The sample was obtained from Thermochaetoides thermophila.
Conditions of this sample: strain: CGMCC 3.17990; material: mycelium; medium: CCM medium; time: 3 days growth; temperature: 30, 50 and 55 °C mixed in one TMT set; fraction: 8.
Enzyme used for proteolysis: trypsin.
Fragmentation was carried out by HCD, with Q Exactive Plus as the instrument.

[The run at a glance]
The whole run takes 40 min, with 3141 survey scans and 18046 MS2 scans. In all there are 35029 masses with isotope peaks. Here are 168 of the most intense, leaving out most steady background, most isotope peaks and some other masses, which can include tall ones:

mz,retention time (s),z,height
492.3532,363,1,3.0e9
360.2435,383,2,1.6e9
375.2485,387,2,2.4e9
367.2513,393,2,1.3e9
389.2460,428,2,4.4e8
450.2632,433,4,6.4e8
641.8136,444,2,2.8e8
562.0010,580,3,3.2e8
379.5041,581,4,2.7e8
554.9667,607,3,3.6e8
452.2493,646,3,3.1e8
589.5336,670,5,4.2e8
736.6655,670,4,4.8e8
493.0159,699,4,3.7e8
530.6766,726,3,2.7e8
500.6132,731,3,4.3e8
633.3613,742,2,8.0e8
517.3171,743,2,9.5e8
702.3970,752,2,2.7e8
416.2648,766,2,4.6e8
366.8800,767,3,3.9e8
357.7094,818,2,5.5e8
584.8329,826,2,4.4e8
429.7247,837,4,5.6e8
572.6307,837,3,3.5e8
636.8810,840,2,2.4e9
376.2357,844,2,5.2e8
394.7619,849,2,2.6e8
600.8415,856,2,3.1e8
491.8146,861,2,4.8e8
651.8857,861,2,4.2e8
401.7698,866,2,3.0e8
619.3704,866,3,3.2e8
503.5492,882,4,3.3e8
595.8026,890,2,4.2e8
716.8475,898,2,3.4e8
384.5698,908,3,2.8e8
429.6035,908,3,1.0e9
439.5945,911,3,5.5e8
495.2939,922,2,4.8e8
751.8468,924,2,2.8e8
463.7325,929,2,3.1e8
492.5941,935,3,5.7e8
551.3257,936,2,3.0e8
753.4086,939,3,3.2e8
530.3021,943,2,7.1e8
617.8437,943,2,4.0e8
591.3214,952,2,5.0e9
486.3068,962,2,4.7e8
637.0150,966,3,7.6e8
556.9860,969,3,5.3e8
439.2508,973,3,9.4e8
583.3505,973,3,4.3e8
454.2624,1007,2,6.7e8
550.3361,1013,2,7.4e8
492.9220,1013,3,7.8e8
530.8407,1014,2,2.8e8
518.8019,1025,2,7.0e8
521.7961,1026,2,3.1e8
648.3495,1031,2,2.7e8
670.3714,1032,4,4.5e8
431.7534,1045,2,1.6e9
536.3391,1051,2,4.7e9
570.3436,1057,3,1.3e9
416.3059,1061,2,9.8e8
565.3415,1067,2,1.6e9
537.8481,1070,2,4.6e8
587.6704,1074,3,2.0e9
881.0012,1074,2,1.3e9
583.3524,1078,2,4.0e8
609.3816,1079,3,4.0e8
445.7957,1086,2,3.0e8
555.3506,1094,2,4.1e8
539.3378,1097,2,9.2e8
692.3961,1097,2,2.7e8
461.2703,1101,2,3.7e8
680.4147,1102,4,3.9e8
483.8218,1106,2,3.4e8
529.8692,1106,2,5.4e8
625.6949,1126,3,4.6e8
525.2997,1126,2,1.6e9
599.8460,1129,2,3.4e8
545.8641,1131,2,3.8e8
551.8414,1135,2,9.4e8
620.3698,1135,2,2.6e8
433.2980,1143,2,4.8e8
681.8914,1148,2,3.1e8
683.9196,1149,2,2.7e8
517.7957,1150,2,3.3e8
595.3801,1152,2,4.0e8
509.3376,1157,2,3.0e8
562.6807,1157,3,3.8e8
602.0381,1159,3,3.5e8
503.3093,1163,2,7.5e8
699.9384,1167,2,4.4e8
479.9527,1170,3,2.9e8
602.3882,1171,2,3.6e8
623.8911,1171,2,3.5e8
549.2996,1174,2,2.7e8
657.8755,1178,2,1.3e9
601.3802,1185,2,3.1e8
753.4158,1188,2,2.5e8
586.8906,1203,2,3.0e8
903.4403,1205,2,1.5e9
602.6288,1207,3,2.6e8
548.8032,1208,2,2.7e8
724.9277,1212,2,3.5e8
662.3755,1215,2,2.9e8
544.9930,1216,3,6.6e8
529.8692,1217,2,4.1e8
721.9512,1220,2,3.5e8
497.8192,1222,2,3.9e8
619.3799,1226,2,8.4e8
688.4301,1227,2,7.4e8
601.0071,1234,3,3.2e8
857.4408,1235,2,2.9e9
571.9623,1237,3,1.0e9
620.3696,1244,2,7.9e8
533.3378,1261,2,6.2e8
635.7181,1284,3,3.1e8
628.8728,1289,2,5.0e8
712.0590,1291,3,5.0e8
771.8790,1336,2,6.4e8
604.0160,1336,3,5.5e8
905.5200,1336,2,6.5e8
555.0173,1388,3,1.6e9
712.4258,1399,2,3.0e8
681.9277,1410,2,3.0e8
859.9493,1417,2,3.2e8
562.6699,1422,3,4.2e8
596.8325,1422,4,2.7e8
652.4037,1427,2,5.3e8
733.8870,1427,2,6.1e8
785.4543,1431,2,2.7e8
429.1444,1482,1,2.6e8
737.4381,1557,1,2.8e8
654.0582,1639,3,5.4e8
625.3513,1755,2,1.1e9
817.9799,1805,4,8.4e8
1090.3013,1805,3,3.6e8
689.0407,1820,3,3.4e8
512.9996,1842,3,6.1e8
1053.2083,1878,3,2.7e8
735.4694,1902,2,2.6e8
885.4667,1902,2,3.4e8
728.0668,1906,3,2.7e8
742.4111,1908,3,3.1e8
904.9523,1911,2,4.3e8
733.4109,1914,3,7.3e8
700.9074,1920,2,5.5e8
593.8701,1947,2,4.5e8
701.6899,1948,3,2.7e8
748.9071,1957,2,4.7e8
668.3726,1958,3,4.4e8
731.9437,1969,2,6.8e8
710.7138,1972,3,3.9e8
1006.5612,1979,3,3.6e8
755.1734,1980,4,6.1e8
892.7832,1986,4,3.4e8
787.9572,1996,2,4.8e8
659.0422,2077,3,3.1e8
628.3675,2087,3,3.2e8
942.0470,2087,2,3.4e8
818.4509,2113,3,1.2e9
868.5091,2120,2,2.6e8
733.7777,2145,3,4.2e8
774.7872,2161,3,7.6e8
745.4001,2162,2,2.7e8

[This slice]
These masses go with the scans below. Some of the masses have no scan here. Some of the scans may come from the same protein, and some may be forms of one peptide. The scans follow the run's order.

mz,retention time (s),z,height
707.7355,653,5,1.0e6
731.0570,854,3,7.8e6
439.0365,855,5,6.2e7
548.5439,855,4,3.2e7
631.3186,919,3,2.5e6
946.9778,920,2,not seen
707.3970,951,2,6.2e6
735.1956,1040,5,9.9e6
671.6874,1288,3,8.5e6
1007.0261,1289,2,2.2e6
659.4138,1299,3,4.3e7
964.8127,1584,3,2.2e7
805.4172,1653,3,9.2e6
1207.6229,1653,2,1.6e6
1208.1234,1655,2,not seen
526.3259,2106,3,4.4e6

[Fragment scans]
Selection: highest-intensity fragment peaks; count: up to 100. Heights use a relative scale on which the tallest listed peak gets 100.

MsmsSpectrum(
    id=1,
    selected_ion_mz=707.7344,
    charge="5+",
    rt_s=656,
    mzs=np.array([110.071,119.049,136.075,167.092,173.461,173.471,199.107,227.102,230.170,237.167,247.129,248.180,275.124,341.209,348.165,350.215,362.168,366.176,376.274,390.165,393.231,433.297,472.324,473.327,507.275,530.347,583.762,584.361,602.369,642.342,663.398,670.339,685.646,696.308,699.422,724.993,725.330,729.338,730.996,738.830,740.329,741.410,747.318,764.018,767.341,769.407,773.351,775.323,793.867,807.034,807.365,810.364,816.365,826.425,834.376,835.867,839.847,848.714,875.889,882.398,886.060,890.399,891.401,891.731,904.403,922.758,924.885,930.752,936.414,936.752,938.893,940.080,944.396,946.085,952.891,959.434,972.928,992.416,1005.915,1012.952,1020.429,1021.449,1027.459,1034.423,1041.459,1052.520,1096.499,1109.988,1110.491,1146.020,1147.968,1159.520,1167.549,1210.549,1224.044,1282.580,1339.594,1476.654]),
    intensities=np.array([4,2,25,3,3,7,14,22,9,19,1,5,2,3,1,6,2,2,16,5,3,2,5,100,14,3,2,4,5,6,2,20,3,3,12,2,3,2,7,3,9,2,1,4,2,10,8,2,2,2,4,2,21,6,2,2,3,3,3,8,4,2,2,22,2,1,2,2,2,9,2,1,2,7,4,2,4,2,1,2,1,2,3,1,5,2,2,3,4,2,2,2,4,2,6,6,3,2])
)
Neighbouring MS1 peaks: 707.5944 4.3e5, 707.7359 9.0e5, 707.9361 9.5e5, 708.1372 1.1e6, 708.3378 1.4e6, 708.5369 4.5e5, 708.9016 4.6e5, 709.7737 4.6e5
Sequence: (tmt)-YNYVGPEDDGHHHH(cam)HHVEPEYPEPK(tmt)
Confidence: unlikely, 30%
Other contenders: (tmt)-YNYVGPEDDGHHH(cam)HHHVEPEYPEPK(tmt) (unlikely, 20%); (tmt)-YNYVGPEDDGHH(cam)HHHHVEPEYPEPK(tmt) (unlikely, 15%); (tmt)-YNYVGPEDDGHHHHH(cam)HVEPEYPEPK(tmt) (unlikely, 5%)
Source protein: Cytochrome c oxidase subunit 4, mitochondrial (CTHT_0072400, G0SFW7, Chaetomium thermophilum), if the peptide is right
Annotation under the best match: 110.071 is imm(H), 136.075 is imm(Y), 199.107 is internal PE-CO, 227.102 is internal PE, 230.170 is tag ion, 237.167 is y2++, 247.129 is internal HH-CO, 275.124 is internal HH, 341.209 is y4-H2O++, 348.165 is internal HVE-H2O, 350.215 is y4++, 366.176 is internal HVE, 376.274 is y1, 390.165 is internal PEY, 393.231 is b1, 473.327 is y2, 507.275 is b2, 584.361 is y3-H2O, 602.369 is y3, 642.342 is a3, 670.339 is b3, 699.422 is y4, 738.830 is b11++, 740.329 is b16+++, 741.410 is a4, 769.407 is b4, 773.351 is b17+++, 807.365 is b12++, 816.365 is b18+++, 826.425 is b5, 848.714 is b19+++, 875.889 is b13++, 891.731 is b20+++, 922.758 is y21+++, 946.085 is b21+++, 972.928 is b14++, 1021.449 is b23+++, 1041.459 is b15++, 1052.520 is b7, 1109.988 is b16++, 1110.491 is b16++ iso1, 1159.520 is b17++, 1167.549 is b8, 1224.044 is b18++, 1282.580 is b9, 1339.594 is b10, 1476.654 is b11

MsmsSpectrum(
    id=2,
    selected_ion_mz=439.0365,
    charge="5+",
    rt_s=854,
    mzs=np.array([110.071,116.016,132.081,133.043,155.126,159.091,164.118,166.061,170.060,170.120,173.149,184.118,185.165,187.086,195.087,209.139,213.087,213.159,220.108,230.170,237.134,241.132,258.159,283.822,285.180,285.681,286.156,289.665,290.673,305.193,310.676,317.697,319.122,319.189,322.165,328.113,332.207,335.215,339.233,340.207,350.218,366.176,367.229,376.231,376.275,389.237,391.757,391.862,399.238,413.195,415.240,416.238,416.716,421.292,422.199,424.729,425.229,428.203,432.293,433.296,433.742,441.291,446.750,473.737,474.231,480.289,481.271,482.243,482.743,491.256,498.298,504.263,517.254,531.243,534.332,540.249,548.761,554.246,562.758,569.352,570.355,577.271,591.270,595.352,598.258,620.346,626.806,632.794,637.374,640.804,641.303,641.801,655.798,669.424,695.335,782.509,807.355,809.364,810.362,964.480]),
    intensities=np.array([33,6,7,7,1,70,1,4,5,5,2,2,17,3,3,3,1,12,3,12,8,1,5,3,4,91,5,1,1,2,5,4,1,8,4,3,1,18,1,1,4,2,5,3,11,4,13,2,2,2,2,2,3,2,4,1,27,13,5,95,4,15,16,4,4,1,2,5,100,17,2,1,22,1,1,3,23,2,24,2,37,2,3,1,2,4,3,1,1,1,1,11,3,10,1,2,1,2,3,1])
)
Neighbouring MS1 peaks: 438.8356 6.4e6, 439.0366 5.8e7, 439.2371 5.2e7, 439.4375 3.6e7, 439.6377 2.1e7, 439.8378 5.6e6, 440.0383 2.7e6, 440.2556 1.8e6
Sequence: (tmt)-HNRPDDC(cam)WVIVHGK(tmt)
Confidence: confident, 99%
Source protein: L-lactate dehydrogenase (cytochrome) (CTHT_0032370, G0S561, Chaetomium thermophilum)
Annotation: 110.071 is imm(H), 133.043 is imm(C(cam)), 159.091 is imm(W), 184.118 is b1++, 185.165 is internal VI-CO, 195.087 is internal HG, 209.139 is internal VH-CO, 213.087 is internal PD, 213.159 is internal VI, 230.170 is tag ion, 237.134 is internal VH, 258.159 is internal WV-CO, 283.822 is b5+++, 285.681 is y3++, 286.156 is internal WV, 310.676 is b3-NH3++, 319.189 is b3++, 322.165 is b6+++, 328.113 is internal PDD, 335.215 is y4++, 339.233 is a1, 350.218 is internal IVH, 367.229 is b1, 376.275 is y1, 391.757 is y5++, 399.238 is internal WVI, 416.716 is b5-NH3++, 425.229 is b5++, 433.296 is y2, 441.291 is y6++, 473.737 is b6-H2O++, 474.231 is b6-NH3++, 481.271 is b2, 482.743 is b6++, 534.332 is y7++, 554.246 is b7-NH3++, 562.758 is b7++, 570.355 is y3, 620.346 is b3-NH3, 637.374 is b3, 655.798 is b8++, 669.424 is y4, 782.509 is y5, 964.480 is b6

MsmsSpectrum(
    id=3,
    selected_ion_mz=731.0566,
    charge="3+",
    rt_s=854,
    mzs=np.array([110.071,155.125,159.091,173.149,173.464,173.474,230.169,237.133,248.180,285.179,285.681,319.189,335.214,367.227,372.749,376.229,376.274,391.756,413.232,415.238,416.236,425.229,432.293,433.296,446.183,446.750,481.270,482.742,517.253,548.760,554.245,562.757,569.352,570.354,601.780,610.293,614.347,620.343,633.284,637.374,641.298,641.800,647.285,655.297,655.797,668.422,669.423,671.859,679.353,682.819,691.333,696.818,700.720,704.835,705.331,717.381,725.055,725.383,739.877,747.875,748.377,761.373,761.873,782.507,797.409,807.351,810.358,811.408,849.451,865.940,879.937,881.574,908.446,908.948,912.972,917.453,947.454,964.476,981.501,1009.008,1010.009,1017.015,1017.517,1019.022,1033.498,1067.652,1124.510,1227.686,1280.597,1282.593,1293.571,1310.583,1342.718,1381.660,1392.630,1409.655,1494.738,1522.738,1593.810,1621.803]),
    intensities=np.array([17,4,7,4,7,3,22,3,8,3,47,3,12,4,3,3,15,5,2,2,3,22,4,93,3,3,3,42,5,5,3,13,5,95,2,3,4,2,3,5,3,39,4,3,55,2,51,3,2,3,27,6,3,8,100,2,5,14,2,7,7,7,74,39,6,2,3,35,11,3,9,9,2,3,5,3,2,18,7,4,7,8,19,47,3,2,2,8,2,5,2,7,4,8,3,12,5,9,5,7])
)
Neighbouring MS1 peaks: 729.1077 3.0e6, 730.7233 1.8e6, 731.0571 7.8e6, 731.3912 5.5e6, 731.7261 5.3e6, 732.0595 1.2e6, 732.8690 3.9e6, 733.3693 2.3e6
The same neutral mass as scan 2, in a different charge state and at about the same time. Shared peaks include that scan's y1, y2, y3, y3++, y4, y4++, y5 and y5++.
Sequence: (tmt)-HNRPDDC(cam)WVIVHGK(tmt)
Confidence: confident, 99%
Source protein: L-lactate dehydrogenase (cytochrome) (CTHT_0032370, G0S561, Chaetomium thermophilum)
Annotation: 110.071 is imm(H), 159.091 is imm(W), 230.169 is tag ion, 237.133 is internal VH, 285.681 is y3++, 319.189 is b3++, 335.214 is y4++, 367.227 is b1, 376.274 is y1, 391.756 is y5++, 425.229 is b5++, 433.296 is y2, 446.183 is internal C(cam)WV, 481.270 is b2, 482.742 is b6++, 554.245 is b7-NH3++, 562.757 is b7++, 570.354 is y3, 614.347 is y8++, 620.343 is b3-NH3, 637.374 is b3, 647.285 is b8-NH3++, 655.797 is b8++, 669.423 is y4, 671.859 is y9++, 696.818 is b9-NH3++, 705.331 is b9++, 725.055 is precursor-H2O+++, 725.383 is precursor-NH3+++, 761.873 is b10++, 782.507 is y5, 811.408 is b11++, 849.451 is b5, 879.937 is b12++, 881.574 is y6, 908.446 is b13++, 908.948 is b13++ iso1, 912.972 is y13++, 947.454 is b6-NH3, 964.476 is b6, 1067.652 is y7, 1124.510 is b7, 1227.686 is y8, 1282.593 is a8, 1293.571 is b8-NH3, 1310.583 is b8, 1342.718 is y9, 1381.660 is a9, 1392.630 is b9-NH3, 1409.655 is b9, 1494.738 is a10, 1522.738 is b10, 1593.810 is a11, 1621.803 is b11

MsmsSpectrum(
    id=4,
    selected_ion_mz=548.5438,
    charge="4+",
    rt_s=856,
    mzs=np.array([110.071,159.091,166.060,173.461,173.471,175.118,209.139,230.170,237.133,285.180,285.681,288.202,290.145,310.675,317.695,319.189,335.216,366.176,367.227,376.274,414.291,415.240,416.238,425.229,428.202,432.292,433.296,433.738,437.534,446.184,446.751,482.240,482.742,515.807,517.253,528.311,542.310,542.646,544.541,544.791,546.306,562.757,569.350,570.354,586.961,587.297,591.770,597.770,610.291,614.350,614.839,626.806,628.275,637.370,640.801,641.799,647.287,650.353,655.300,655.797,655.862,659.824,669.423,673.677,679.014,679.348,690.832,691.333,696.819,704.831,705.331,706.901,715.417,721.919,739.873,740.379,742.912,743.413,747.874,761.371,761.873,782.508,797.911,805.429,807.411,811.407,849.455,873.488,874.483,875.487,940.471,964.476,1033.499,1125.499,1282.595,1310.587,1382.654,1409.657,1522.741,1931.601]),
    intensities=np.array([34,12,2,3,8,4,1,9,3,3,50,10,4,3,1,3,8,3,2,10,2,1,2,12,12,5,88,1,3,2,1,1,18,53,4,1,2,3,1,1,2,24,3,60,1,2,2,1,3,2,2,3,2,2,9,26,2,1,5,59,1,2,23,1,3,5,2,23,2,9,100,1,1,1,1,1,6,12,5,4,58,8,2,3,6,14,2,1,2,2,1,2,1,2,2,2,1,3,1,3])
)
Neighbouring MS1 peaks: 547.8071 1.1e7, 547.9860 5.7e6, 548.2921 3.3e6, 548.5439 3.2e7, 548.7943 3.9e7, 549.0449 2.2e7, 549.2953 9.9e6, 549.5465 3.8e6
Same neutral mass as scan 2, in a different charge state and at about the same time. Recurring here: scan 2's b8++, y1, y2, y3, y3++, y4, y4++ and y5.
Sequence: (tmt)-HNRPDDC(cam)WVIVHGK(tmt)
Confidence: confident, 99%
Source protein: L-lactate dehydrogenase (cytochrome) (CTHT_0032370, G0S561, Chaetomium thermophilum)
Annotation: 110.071 is imm(H), 159.091 is imm(W), 209.139 is internal VH-CO, 230.170 is tag ion, 237.133 is internal VH, 285.681 is y3++, 310.675 is b3-NH3++, 319.189 is b3++, 335.216 is y4++, 367.227 is b1, 376.274 is y1, 425.229 is b5++, 433.296 is y2, 437.534 is b8+++, 446.184 is internal C(cam)WV, 482.742 is b6++, 562.757 is b7++, 570.354 is y3, 586.961 is b12+++, 587.297 is b12+++ iso1, 614.350 is y8++, 637.370 is b3, 647.287 is b8-NH3++, 655.797 is b8++, 669.423 is y4, 696.819 is b9-NH3++, 705.331 is b9++, 761.873 is b10++, 782.508 is y5, 811.407 is b11++, 849.455 is b5, 964.476 is b6, 1282.595 is a8, 1310.587 is b8, 1409.657 is b9, 1522.741 is b10

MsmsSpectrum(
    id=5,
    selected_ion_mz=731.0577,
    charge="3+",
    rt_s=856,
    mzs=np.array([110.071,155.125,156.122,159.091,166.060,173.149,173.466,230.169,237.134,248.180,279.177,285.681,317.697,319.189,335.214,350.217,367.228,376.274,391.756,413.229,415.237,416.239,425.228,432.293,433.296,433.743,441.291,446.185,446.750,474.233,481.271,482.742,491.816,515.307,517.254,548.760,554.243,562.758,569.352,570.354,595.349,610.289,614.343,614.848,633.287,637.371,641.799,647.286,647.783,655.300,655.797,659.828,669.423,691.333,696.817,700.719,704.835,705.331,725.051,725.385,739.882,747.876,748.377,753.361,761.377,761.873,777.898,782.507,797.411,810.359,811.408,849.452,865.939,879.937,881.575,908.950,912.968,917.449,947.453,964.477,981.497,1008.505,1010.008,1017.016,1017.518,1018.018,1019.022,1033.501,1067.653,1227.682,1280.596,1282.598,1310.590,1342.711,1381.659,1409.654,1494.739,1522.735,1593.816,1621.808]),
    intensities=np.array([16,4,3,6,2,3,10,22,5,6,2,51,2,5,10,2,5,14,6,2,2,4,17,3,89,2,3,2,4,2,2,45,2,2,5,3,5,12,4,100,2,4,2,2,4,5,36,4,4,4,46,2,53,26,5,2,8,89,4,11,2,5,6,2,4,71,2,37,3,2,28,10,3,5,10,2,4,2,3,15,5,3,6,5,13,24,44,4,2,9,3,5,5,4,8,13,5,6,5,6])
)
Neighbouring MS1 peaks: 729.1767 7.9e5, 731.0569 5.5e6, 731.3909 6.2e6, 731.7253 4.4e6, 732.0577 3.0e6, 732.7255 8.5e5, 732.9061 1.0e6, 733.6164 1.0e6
Same precursor as scan 3 and at about the same time. Shared peaks include scan 3's y5, y5++, y6, y7, y8, y8++, y9 and y13++.
Sequence: (tmt)-HNRPDDC(cam)WVIVHGK(tmt)
Confidence: confident, 99%
Source protein: L-lactate dehydrogenase (cytochrome) (CTHT_0032370, G0S561, Chaetomium thermophilum)
Annotation: 110.071 is imm(H), 159.091 is imm(W), 230.169 is tag ion, 237.134 is internal VH, 285.681 is y3++, 319.189 is b3++, 335.214 is y4++, 350.217 is internal IVH, 367.228 is b1, 376.274 is y1, 391.756 is y5++, 425.228 is b5++, 433.296 is y2, 441.291 is y6++, 446.185 is internal C(cam)WV, 474.233 is b6-NH3++, 481.271 is b2, 482.742 is b6++, 554.243 is b7-NH3++, 562.758 is b7++, 570.354 is y3, 614.343 is y8++, 614.848 is y8++ iso1, 637.371 is b3, 647.286 is b8-NH3++, 647.783 is b8-NH3++ iso1, 655.797 is b8++, 669.423 is y4, 696.817 is b9-NH3++, 705.331 is b9++, 725.051 is precursor-H2O+++, 725.385 is precursor-NH3+++, 753.361 is b10-NH3++, 761.873 is b10++, 777.898 is y11++, 782.507 is y5, 811.408 is b11++, 849.452 is b5, 879.937 is b12++, 881.575 is y6, 912.968 is y13++, 947.453 is b6-NH3, 964.477 is b6, 1067.653 is y7, 1227.682 is y8, 1282.598 is a8, 1310.590 is b8, 1342.711 is y9, 1381.659 is a9, 1409.654 is b9, 1494.739 is a10, 1522.735 is b10, 1593.816 is a11, 1621.808 is b11

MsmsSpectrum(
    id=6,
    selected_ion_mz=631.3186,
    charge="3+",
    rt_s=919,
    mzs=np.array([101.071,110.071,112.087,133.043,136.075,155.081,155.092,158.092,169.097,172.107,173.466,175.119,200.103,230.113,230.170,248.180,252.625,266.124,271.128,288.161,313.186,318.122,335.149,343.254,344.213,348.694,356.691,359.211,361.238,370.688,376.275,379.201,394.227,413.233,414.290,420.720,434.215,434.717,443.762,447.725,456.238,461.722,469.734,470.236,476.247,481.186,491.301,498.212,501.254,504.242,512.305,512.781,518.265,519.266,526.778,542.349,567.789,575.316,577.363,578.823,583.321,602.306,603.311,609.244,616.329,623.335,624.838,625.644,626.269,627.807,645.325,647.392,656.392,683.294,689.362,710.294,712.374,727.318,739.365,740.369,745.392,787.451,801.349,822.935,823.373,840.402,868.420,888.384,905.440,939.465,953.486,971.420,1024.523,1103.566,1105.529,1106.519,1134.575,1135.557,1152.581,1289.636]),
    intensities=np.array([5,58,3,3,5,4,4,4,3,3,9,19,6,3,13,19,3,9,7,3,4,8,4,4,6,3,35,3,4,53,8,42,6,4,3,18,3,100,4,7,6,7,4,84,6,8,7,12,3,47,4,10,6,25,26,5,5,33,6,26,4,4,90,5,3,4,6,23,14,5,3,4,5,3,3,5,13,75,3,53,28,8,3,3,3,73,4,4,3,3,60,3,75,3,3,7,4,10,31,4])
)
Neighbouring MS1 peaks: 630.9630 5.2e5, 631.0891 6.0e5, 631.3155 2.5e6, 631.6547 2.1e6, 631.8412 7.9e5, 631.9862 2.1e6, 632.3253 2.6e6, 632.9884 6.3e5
Sequence: (tmt)-NC(cam)VHQALLTQYC(cam)R
Confidence: confident, 99%
Source protein: Hsp90 chaperone protein kinase-targeting subunit (CTHT_0026190, G0S6B8, Chaetomium thermophilum)
Annotation: 101.071 is imm(Q), 110.071 is imm(H), 112.087 is imm(R-NH3), 133.043 is imm(C(cam)), 136.075 is imm(Y), 158.092 is y1-NH3, 172.107 is internal QA-CO, 175.119 is y1, 200.103 is internal QA, 230.113 is internal TQ, 230.170 is tag ion, 266.124 is internal HQ, 313.186 is internal QAL, 318.122 is y2-NH3, 335.149 is y2, 344.213 is b1, 370.688 is b4++, 434.717 is b5++, 461.722 is b6-NH3++, 470.236 is b6++, 476.247 is a2, 481.186 is y3-NH3, 498.212 is y3, 504.242 is b2, 518.265 is b7-NH3++, 526.778 is b7++, 567.789 is y9-H2O++, 575.316 is a3, 583.321 is b8++, 603.311 is b3, 609.244 is y4-NH3, 624.838 is b9-H2O++, 625.644 is precursor-NH3+++, 626.269 is y4, 645.325 is y10++, 689.362 is b10-NH3++, 710.294 is y5-NH3, 712.374 is a4, 727.318 is y5, 740.369 is b4, 823.373 is y6-NH3, 840.402 is y6, 868.420 is b5, 939.465 is b6, 953.486 is y7, 1024.523 is y8, 1134.575 is y9-H2O, 1135.557 is y9-NH3, 1152.581 is y9, 1289.636 is y10

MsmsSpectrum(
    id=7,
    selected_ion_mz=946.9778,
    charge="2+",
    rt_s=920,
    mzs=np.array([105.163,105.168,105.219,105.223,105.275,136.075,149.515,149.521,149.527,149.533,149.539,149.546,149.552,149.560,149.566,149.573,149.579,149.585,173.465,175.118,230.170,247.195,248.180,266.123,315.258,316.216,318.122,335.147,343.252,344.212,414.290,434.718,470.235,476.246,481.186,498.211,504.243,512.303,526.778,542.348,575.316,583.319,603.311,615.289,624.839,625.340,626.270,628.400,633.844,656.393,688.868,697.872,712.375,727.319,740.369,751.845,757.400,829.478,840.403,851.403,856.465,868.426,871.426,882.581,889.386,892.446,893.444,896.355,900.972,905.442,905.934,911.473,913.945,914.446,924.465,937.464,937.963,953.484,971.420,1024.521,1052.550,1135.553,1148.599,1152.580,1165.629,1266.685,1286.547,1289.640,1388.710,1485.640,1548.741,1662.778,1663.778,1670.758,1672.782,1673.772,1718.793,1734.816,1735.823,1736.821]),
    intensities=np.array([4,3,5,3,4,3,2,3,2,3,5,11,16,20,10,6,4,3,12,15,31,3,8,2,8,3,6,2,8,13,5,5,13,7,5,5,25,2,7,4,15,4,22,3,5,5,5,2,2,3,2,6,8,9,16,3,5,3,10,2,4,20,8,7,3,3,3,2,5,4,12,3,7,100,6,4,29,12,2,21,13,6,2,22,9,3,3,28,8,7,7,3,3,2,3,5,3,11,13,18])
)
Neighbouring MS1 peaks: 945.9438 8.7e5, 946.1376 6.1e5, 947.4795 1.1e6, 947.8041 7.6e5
Sequence: (tmt)-NC(cam)VHQALLTQYC(cam)R as its M+1 isotope
Confidence: confident, 99%
Source protein: Hsp90 chaperone protein kinase-targeting subunit (CTHT_0026190, G0S6B8, Chaetomium thermophilum)
Annotation: 136.075 is imm(Y), 175.118 is y1, 230.170 is tag ion, 266.123 is internal HQ, 316.216 is a1, 318.122 is y2-NH3, 335.147 is y2, 344.212 is b1, 470.235 is b6++, 476.246 is a2, 481.186 is y3-NH3, 498.211 is y3, 504.243 is b2, 526.778 is b7++, 575.316 is a3, 583.319 is b8++, 603.311 is b3, 624.839 is b9-H2O++, 625.340 is b9-H2O++ iso1, 626.270 is y4, 633.844 is b9++, 688.868 is b10-H2O++, 697.872 is b10++, 712.375 is a4, 727.319 is y5, 740.369 is b4, 840.403 is y6, 851.403 is b5-NH3, 868.426 is b5, 937.464 is precursor-H2O++, 937.963 is precursor-NH3++, 953.484 is y7, 1024.521 is y8, 1052.550 is b7, 1135.553 is y9-NH3, 1148.599 is b8-NH3, 1152.580 is y9, 1165.629 is b8, 1266.685 is b9, 1289.640 is y10, 1388.710 is y11, 1548.741 is y12

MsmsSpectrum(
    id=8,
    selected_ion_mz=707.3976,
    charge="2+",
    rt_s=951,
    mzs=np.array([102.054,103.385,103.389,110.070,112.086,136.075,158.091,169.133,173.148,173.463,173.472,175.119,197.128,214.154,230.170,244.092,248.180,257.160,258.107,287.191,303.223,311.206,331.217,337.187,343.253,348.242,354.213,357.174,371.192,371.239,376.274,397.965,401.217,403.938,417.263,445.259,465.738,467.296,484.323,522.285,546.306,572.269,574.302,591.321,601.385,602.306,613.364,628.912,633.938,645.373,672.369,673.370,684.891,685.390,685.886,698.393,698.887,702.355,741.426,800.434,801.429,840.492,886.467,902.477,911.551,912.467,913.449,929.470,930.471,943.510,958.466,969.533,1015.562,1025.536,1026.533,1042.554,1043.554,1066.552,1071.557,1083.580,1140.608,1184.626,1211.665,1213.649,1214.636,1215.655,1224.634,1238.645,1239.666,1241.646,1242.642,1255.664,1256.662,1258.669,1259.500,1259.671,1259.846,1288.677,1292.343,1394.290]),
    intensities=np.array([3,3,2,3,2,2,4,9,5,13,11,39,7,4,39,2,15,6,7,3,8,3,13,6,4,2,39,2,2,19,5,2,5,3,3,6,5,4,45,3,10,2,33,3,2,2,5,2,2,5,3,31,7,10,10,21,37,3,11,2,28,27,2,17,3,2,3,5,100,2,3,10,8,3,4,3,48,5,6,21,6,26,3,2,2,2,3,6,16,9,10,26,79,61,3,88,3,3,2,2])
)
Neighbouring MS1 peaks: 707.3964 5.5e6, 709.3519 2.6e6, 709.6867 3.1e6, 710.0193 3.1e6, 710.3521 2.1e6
Sequence: (tmt)-TNEVQELPVR
Confidence: confident, 99%
Source protein: PITH domain-containing protein (CTHT_0002510, G0RZC8, Chaetomium thermophilum)
Annotation: 102.054 is imm(E), 112.086 is imm(R-NH3), 158.091 is y1-NH3, 169.133 is internal PV-CO, 175.119 is y1, 197.128 is internal PV, 230.170 is tag ion, 244.092 is internal NE, 257.160 is y2-NH3, 258.107 is internal QE, 303.223 is a1, 331.217 is b1, 354.213 is y3-NH3, 357.174 is internal EVQ, 371.192 is internal QEL, 371.239 is y3, 417.263 is a2, 445.259 is b2, 467.296 is y4-NH3, 484.323 is y4, 546.306 is a3, 574.302 is b3, 613.364 is y5, 645.373 is a4, 673.370 is b4, 698.393 is precursor-H2O++, 698.887 is precursor-NH3++, 741.426 is y6, 801.429 is b5, 840.492 is y7, 902.477 is a6, 912.467 is b6-H2O, 913.449 is b6-NH3, 930.471 is b6, 969.533 is y8, 1015.562 is a7, 1025.536 is b7-H2O, 1026.533 is b7-NH3, 1043.554 is b7, 1066.552 is y9-NH3, 1083.580 is y9, 1140.608 is b8, 1239.666 is b9

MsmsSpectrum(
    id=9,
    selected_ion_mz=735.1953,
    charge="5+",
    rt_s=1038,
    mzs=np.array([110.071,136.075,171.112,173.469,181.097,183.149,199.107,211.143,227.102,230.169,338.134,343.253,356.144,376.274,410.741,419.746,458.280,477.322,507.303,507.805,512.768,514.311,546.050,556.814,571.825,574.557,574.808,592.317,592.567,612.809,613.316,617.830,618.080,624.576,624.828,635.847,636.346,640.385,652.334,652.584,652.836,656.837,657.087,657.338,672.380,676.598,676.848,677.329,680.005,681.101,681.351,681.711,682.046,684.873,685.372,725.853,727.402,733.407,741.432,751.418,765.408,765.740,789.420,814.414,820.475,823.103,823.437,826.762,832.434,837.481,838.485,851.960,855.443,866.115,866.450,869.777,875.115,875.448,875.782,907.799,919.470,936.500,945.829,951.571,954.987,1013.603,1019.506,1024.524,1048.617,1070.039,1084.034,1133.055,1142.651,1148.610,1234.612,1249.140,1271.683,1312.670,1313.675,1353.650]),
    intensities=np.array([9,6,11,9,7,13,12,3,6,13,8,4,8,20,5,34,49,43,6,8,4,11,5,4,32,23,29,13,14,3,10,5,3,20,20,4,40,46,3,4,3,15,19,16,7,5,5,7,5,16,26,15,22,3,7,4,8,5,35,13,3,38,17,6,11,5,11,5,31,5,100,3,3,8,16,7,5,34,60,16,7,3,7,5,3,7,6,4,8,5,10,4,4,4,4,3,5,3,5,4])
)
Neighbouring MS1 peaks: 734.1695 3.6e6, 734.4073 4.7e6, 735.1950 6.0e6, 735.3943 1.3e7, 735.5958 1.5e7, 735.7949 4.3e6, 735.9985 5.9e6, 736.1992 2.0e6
Sequence: (tmt)-LDPK(tmt)DDEPPPRPAGVHDAEEPLPTYTK(tmt)
Confidence: confident, 99%
Source protein: Hsp90 chaperone protein kinase-targeting subunit (CTHT_0026190, G0S6B8, Chaetomium thermophilum)
Annotation: 110.071 is imm(H), 136.075 is imm(Y), 171.112 is internal PT-CO, 181.097 is internal PT-H2O, 183.149 is internal PL-CO, 199.107 is internal PT, 211.143 is internal PL, 227.102 is internal EP, 230.169 is tag ion, 338.134 is internal EEP-H2O, 343.253 is b1, 356.144 is internal EEP, 376.274 is y1, 410.741 is y5-H2O++, 419.746 is y5++, 458.280 is b2, 477.322 is y2, 514.311 is b5++, 571.825 is b6++, 636.346 is b7++, 640.385 is y3, 681.711 is b15+++, 682.046 is b15+++ iso1, 684.873 is b8++, 685.372 is internal DPK(tmt)D, 727.402 is b16+++, 741.432 is y4, 765.740 is b17+++, 789.420 is b18+++, 814.414 is internal PK(tmt)DDE, 820.475 is y5-H2O, 832.434 is b19+++, 838.485 is y5, 875.448 is b20+++, 875.782 is b20+++ iso1, 907.799 is b21+++, 951.571 is y6, 1048.617 is y7, 1142.651 is b6, 1271.683 is b7, 1312.670 is b20++

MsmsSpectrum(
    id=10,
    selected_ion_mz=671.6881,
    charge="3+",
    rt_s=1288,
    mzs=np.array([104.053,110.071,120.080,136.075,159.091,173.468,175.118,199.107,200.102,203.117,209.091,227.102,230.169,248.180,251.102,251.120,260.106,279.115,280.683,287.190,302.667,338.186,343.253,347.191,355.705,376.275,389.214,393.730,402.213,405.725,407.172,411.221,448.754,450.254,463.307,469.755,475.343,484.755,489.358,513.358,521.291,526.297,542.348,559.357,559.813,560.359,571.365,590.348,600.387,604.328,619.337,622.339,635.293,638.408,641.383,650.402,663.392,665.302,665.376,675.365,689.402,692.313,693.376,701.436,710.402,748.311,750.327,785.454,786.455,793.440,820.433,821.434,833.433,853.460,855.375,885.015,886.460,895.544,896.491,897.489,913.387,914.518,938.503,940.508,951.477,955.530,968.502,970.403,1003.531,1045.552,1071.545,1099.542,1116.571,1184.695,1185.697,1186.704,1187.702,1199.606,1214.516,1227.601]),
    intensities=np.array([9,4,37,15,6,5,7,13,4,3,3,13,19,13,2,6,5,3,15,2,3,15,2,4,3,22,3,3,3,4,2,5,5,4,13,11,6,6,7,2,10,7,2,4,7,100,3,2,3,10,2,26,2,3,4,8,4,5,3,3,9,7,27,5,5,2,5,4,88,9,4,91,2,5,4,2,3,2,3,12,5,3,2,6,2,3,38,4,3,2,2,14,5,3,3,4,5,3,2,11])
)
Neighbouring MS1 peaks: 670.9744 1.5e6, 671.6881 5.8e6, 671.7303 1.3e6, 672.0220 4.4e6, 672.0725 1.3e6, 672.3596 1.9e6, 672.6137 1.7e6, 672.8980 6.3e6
Sequence: (tmt)-GYATAQFMQPEPSK(tmt)
Confidence: confident, 99%
Source protein: Uncharacterized protein (CTHT_0019620, G0S346, Chaetomium thermophilum)
Annotation: 104.053 is imm(M), 120.080 is imm(F), 136.075 is imm(Y), 199.107 is internal PE-CO, 200.102 is internal AQ, 209.091 is internal PE-H2O, 227.102 is internal PE, 230.169 is tag ion, 251.120 is internal FM-CO, 260.106 is internal MQ, 279.115 is internal FM, 280.683 is y3++, 287.190 is b1, 376.275 is y1, 393.730 is y5++, 407.172 is internal QFM, 448.754 is y6-H2O++, 450.254 is b2, 463.307 is y2, 521.291 is b3, 542.348 is y3-H2O, 560.359 is y3, 604.328 is b4-H2O, 622.339 is b4, 665.376 is a5, 675.365 is b5-H2O, 689.402 is y4, 693.376 is b5, 786.455 is y5, 793.440 is a6, 821.434 is b6, 897.489 is y6-NH3, 914.518 is y6, 940.508 is a7, 951.477 is b7-NH3, 968.502 is b7, 1045.552 is y7, 1071.545 is a8, 1099.542 is b8, 1199.606 is a9, 1227.601 is b9
Another precursor seems to contribute: (tmt)-TSDGC(cam)YVSDYYVK(tmt), charge 3, m/z 672.33; its peaks: 475.343 is y2, 638.408 is y3, 750.327 is b5, 913.387 is b6, 1003.531 is y6, 1214.516 is b9

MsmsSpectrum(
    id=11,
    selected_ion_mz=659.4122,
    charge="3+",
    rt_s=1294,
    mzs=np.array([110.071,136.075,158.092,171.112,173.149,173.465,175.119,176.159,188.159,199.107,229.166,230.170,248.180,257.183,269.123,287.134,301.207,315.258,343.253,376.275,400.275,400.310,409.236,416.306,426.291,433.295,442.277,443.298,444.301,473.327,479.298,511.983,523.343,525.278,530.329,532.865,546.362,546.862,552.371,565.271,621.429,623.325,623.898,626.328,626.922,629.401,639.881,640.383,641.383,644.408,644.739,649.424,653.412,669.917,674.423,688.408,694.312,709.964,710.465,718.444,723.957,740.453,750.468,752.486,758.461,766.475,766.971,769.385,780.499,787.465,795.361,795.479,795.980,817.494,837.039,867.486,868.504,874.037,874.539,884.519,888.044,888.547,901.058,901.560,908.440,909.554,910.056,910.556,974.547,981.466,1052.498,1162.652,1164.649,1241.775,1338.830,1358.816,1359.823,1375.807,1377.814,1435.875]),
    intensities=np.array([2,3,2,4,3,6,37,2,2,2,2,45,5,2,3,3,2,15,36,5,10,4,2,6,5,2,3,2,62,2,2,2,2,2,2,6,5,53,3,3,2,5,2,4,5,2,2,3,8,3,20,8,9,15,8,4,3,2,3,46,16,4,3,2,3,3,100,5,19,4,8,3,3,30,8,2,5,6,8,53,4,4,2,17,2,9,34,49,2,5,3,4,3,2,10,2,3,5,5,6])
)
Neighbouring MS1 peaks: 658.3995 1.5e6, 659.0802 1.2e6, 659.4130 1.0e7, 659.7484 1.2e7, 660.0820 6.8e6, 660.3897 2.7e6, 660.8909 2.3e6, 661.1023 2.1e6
Sequence: (tmt)-LTPPPK(tmt)PGTVLLER
Confidence: confident, 99%
Source protein: Uncharacterized protein (CTHT_0002540, G0RZD1, Chaetomium thermophilum)
Annotation: 158.092 is y1-NH3, 171.112 is internal TP-CO, 175.119 is y1, 199.107 is internal TP, 230.170 is tag ion, 287.134 is y2-NH3, 315.258 is a1, 343.253 is b1, 416.306 is a2, 426.291 is b2-H2O, 444.301 is b2, 479.298 is y11+++, 523.343 is b3-H2O, 530.329 is y4, 546.862 is b6++, 552.371 is internal PPK(tmt), 623.898 is b8++, 629.401 is y5, 649.424 is internal PPPK(tmt), 653.412 is precursor-H2O+++, 669.917 is y10++, 674.423 is b9++, 718.444 is y11++, 723.957 is b10++, 758.461 is y12-NH3++, 766.971 is y12++, 780.499 is b11++, 787.465 is y7, 817.494 is y13++, 837.039 is b12++, 867.486 is y8-NH3, 884.519 is y8, 901.560 is b13++, 1241.775 is y9, 1338.830 is y10, 1435.875 is y11

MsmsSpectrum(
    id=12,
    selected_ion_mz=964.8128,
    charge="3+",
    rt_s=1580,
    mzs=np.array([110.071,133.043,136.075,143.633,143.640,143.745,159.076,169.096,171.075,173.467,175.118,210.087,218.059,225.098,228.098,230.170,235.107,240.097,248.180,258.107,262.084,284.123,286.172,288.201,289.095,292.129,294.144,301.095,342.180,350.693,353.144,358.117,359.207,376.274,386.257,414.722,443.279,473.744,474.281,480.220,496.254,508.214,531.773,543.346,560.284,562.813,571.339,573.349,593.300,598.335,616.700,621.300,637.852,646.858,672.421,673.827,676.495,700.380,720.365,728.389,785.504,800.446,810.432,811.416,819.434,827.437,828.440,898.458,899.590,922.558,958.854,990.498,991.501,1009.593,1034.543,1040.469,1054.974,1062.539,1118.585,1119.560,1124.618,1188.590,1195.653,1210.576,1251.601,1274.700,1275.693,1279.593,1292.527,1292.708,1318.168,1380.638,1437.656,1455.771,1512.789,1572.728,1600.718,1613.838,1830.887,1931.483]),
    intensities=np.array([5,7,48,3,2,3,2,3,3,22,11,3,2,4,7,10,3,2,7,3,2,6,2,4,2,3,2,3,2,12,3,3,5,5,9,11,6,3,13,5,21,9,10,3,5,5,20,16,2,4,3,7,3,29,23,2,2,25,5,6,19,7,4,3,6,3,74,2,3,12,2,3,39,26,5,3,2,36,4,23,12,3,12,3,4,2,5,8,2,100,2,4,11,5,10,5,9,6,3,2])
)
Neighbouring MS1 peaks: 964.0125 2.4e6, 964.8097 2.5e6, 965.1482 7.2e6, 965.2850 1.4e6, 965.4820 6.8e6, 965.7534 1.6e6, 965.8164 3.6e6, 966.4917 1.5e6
Sequence: (tmt)-GVGQEQYAGC(cam)TGYPADSHIVVWLR
Confidence: confident, 99%
Source protein: Cytochrome c oxidase subunit 4, mitochondrial (CTHT_0072400, G0SFW7, Chaetomium thermophilum)
Annotation: 110.071 is imm(H), 133.043 is imm(C(cam)), 136.075 is imm(Y), 159.076 is internal TG, 169.096 is internal PA, 175.118 is y1, 218.059 is internal GC(cam), 225.098 is internal SH, 230.170 is tag ion, 235.107 is internal YA, 240.097 is internal QE-H2O, 258.107 is internal QE, 262.084 is internal C(cam)T, 284.123 is internal PAD, 288.201 is y2, 289.095 is internal AGC(cam), 292.129 is internal QY, 386.257 is b2, 443.279 is b3, 474.281 is y3, 508.214 is internal PADSH, 543.346 is a4, 562.813 is y9++, 571.339 is b4, 573.349 is y4, 598.335 is y10++, 621.300 is internal PADSHI, 637.852 is y11-H2O++, 646.858 is y11++, 672.421 is y5, 700.380 is b5, 728.389 is y12++, 785.504 is y6, 800.446 is a6, 810.432 is b6-H2O, 811.416 is b6-NH3, 828.440 is b6, 922.558 is y7, 991.501 is b7, 1009.593 is y8, 1034.543 is a8, 1062.539 is b8, 1119.560 is b9, 1124.618 is y9, 1195.653 is y10, 1251.601 is a10, 1274.700 is y11-H2O, 1275.693 is y11-NH3, 1279.593 is b10, 1292.708 is y11, 1380.638 is b11, 1437.656 is b12, 1455.771 is y12, 1512.789 is y13, 1572.728 is a13, 1600.718 is b13, 1613.838 is y14, 1830.887 is y16

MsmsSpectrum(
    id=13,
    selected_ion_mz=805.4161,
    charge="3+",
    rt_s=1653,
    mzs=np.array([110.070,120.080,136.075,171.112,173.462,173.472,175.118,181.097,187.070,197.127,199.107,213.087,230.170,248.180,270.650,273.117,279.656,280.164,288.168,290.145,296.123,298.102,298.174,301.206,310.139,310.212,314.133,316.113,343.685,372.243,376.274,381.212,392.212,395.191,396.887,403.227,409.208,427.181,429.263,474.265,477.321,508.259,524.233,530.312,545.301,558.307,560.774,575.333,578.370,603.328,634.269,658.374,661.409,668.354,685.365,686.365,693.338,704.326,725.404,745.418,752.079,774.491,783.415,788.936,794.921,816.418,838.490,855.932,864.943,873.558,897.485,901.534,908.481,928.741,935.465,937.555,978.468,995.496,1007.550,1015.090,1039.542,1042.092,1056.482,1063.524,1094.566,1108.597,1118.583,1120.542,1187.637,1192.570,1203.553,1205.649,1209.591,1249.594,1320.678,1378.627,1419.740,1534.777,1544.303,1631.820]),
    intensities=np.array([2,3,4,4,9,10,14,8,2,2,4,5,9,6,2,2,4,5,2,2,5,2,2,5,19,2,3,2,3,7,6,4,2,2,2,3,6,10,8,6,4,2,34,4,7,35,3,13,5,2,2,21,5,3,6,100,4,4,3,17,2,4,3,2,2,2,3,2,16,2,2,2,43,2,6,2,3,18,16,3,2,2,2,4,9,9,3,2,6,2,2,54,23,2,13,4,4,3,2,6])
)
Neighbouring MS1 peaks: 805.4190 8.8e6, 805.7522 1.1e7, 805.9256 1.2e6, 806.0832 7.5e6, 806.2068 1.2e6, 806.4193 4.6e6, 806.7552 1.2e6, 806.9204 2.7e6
Sequence: (tmt)-AAGEQPPDVDPTVYSLAAIDR
Confidence: confident, 99%
Source protein: Uncharacterized protein (CTHT_0060050, G0SEX6, Chaetomium thermophilum)
Annotation: 136.075 is imm(Y), 171.112 is internal PT-CO, 175.118 is y1, 181.097 is internal PT-H2O, 187.070 is internal GE, 199.107 is internal PT, 213.087 is internal PD, 230.170 is tag ion, 273.117 is y2-NH3, 280.164 is internal PTV-H2O, 290.145 is y2, 296.123 is internal DPT-H2O, 298.174 is internal PTV, 301.206 is b1, 310.139 is internal PPD, 314.133 is internal DPT, 372.243 is b2, 403.227 is y3, 409.208 is internal PPDV, 427.181 is internal PDVD, 429.263 is b3, 474.265 is y4, 524.233 is internal PPDVD, 530.312 is a4, 545.301 is y5, 558.307 is b4, 603.328 is y11++, 658.374 is a5, 668.354 is b5-H2O, 686.365 is b5, 745.418 is y7, 783.415 is b6, 816.418 is y15++, 855.932 is y16-H2O++, 864.943 is y16++, 908.481 is y8, 978.468 is b8-NH3, 995.496 is b8, 1007.550 is y9, 1094.566 is b9, 1108.597 is y10, 1187.637 is y11-H2O, 1192.570 is b10-NH3, 1205.649 is y11, 1209.591 is b10, 1320.678 is y12, 1419.740 is y13, 1534.777 is y14, 1631.820 is y15

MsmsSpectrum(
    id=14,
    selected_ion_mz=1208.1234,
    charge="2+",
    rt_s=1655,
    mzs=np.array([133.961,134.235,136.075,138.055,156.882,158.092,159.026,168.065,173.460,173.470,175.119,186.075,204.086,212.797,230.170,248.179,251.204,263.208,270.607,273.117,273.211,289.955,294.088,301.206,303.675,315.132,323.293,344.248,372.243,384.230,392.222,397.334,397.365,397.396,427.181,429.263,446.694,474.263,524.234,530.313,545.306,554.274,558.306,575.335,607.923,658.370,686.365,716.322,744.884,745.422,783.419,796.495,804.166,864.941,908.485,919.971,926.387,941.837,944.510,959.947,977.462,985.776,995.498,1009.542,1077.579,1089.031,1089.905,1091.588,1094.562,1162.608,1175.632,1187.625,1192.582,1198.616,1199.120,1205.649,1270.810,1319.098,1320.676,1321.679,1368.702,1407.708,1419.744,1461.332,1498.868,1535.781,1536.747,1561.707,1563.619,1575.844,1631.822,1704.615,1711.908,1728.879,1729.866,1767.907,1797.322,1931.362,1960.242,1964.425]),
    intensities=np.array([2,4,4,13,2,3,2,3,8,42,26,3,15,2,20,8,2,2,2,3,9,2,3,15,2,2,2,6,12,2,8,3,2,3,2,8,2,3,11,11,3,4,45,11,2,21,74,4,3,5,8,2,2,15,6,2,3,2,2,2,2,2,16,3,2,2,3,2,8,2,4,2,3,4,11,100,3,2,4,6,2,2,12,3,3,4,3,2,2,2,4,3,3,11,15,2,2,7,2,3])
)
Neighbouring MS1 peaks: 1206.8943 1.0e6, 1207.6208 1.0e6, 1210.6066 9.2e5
Sequence: (tmt)-AAGEQPPDVDPTVYSLAAIDR as its M+1 isotope
Confidence: confident, 99%
Source protein: Uncharacterized protein (CTHT_0060050, G0SEX6, Chaetomium thermophilum)
Annotation: 136.075 is imm(Y), 158.092 is y1-NH3, 175.119 is y1, 230.170 is tag ion, 273.117 is y2-NH3, 273.211 is a1, 301.206 is b1, 315.132 is internal GEQ, 344.248 is a2, 372.243 is b2, 427.181 is internal PDVD, 429.263 is b3, 474.263 is y4, 524.234 is internal PPDVD, 530.313 is a4, 545.306 is y5, 558.306 is b4, 658.370 is a5, 686.365 is b5, 745.422 is y7, 783.419 is b6, 864.941 is y16++, 908.485 is y8, 919.971 is y17-H2O++, 995.498 is b8, 1094.562 is b9, 1198.616 is precursor-H2O++, 1199.120 is precursor-H2O++ iso1, 1205.649 is y11, 1320.676 is y12, 1321.679 is y12 iso1, 1419.744 is y13, 1631.822 is y15, 1728.879 is y16

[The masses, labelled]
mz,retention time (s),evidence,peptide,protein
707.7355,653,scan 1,(tmt)-YNYVGPEDDGHHHH(cam)HHVEPEYPEPK(tmt) (only a guess),"Cytochrome c oxidase subunit 4, mitochondrial (G0SFW7), if the peptide is right"
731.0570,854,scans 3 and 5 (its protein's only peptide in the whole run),(tmt)-HNRPDDC(cam)WVIVHGK(tmt),L-lactate dehydrogenase (cytochrome) (G0S561) (rests on one peptide)
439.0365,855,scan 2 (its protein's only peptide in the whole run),(tmt)-HNRPDDC(cam)WVIVHGK(tmt),L-lactate dehydrogenase (cytochrome) (G0S561) (rests on one peptide)
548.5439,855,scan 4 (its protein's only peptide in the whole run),(tmt)-HNRPDDC(cam)WVIVHGK(tmt),L-lactate dehydrogenase (cytochrome) (G0S561) (rests on one peptide)
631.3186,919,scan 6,(tmt)-NC(cam)VHQALLTQYC(cam)R,Hsp90 chaperone protein kinase-targeting subunit (G0S6B8)
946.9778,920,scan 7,(tmt)-NC(cam)VHQALLTQYC(cam)R as its M+1 isotope,Hsp90 chaperone protein kinase-targeting subunit (G0S6B8)
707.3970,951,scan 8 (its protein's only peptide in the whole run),(tmt)-TNEVQELPVR,PITH domain-containing protein (G0RZC8) (rests on one peptide)
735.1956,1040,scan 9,(tmt)-LDPK(tmt)DDEPPPRPAGVHDAEEPLPTYTK(tmt),Hsp90 chaperone protein kinase-targeting subunit (G0S6B8)
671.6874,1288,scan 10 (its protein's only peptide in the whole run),(tmt)-GYATAQFMQPEPSK(tmt),Uncharacterized protein (G0S346) (rests on one peptide)
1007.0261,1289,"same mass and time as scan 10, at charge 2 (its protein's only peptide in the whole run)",(tmt)-GYATAQFMQPEPSK(tmt),Uncharacterized protein (G0S346) (rests on one peptide)
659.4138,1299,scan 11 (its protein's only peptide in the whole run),(tmt)-LTPPPK(tmt)PGTVLLER,Uncharacterized protein (G0RZD1) (rests on one peptide)
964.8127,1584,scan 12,(tmt)-GVGQEQYAGC(cam)TGYPADSHIVVWLR,"Cytochrome c oxidase subunit 4, mitochondrial (G0SFW7)"
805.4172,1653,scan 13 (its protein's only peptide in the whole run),(tmt)-AAGEQPPDVDPTVYSLAAIDR,Uncharacterized protein (G0SEX6) (rests on one peptide)
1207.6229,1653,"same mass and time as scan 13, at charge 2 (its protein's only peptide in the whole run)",(tmt)-AAGEQPPDVDPTVYSLAAIDR,Uncharacterized protein (G0SEX6) (rests on one peptide)
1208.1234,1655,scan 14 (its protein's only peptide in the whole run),(tmt)-AAGEQPPDVDPTVYSLAAIDR as its M+1 isotope,Uncharacterized protein (G0SEX6) (rests on one peptide)
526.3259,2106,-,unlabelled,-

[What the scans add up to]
- Scans 6, 7 and 9: 2 peptides of Hsp90 chaperone protein kinase-targeting subunit (CTHT_0026190, G0S6B8, Chaetomium thermophilum). These scans cover residues 100-126 and 304-316 of its 503 residues.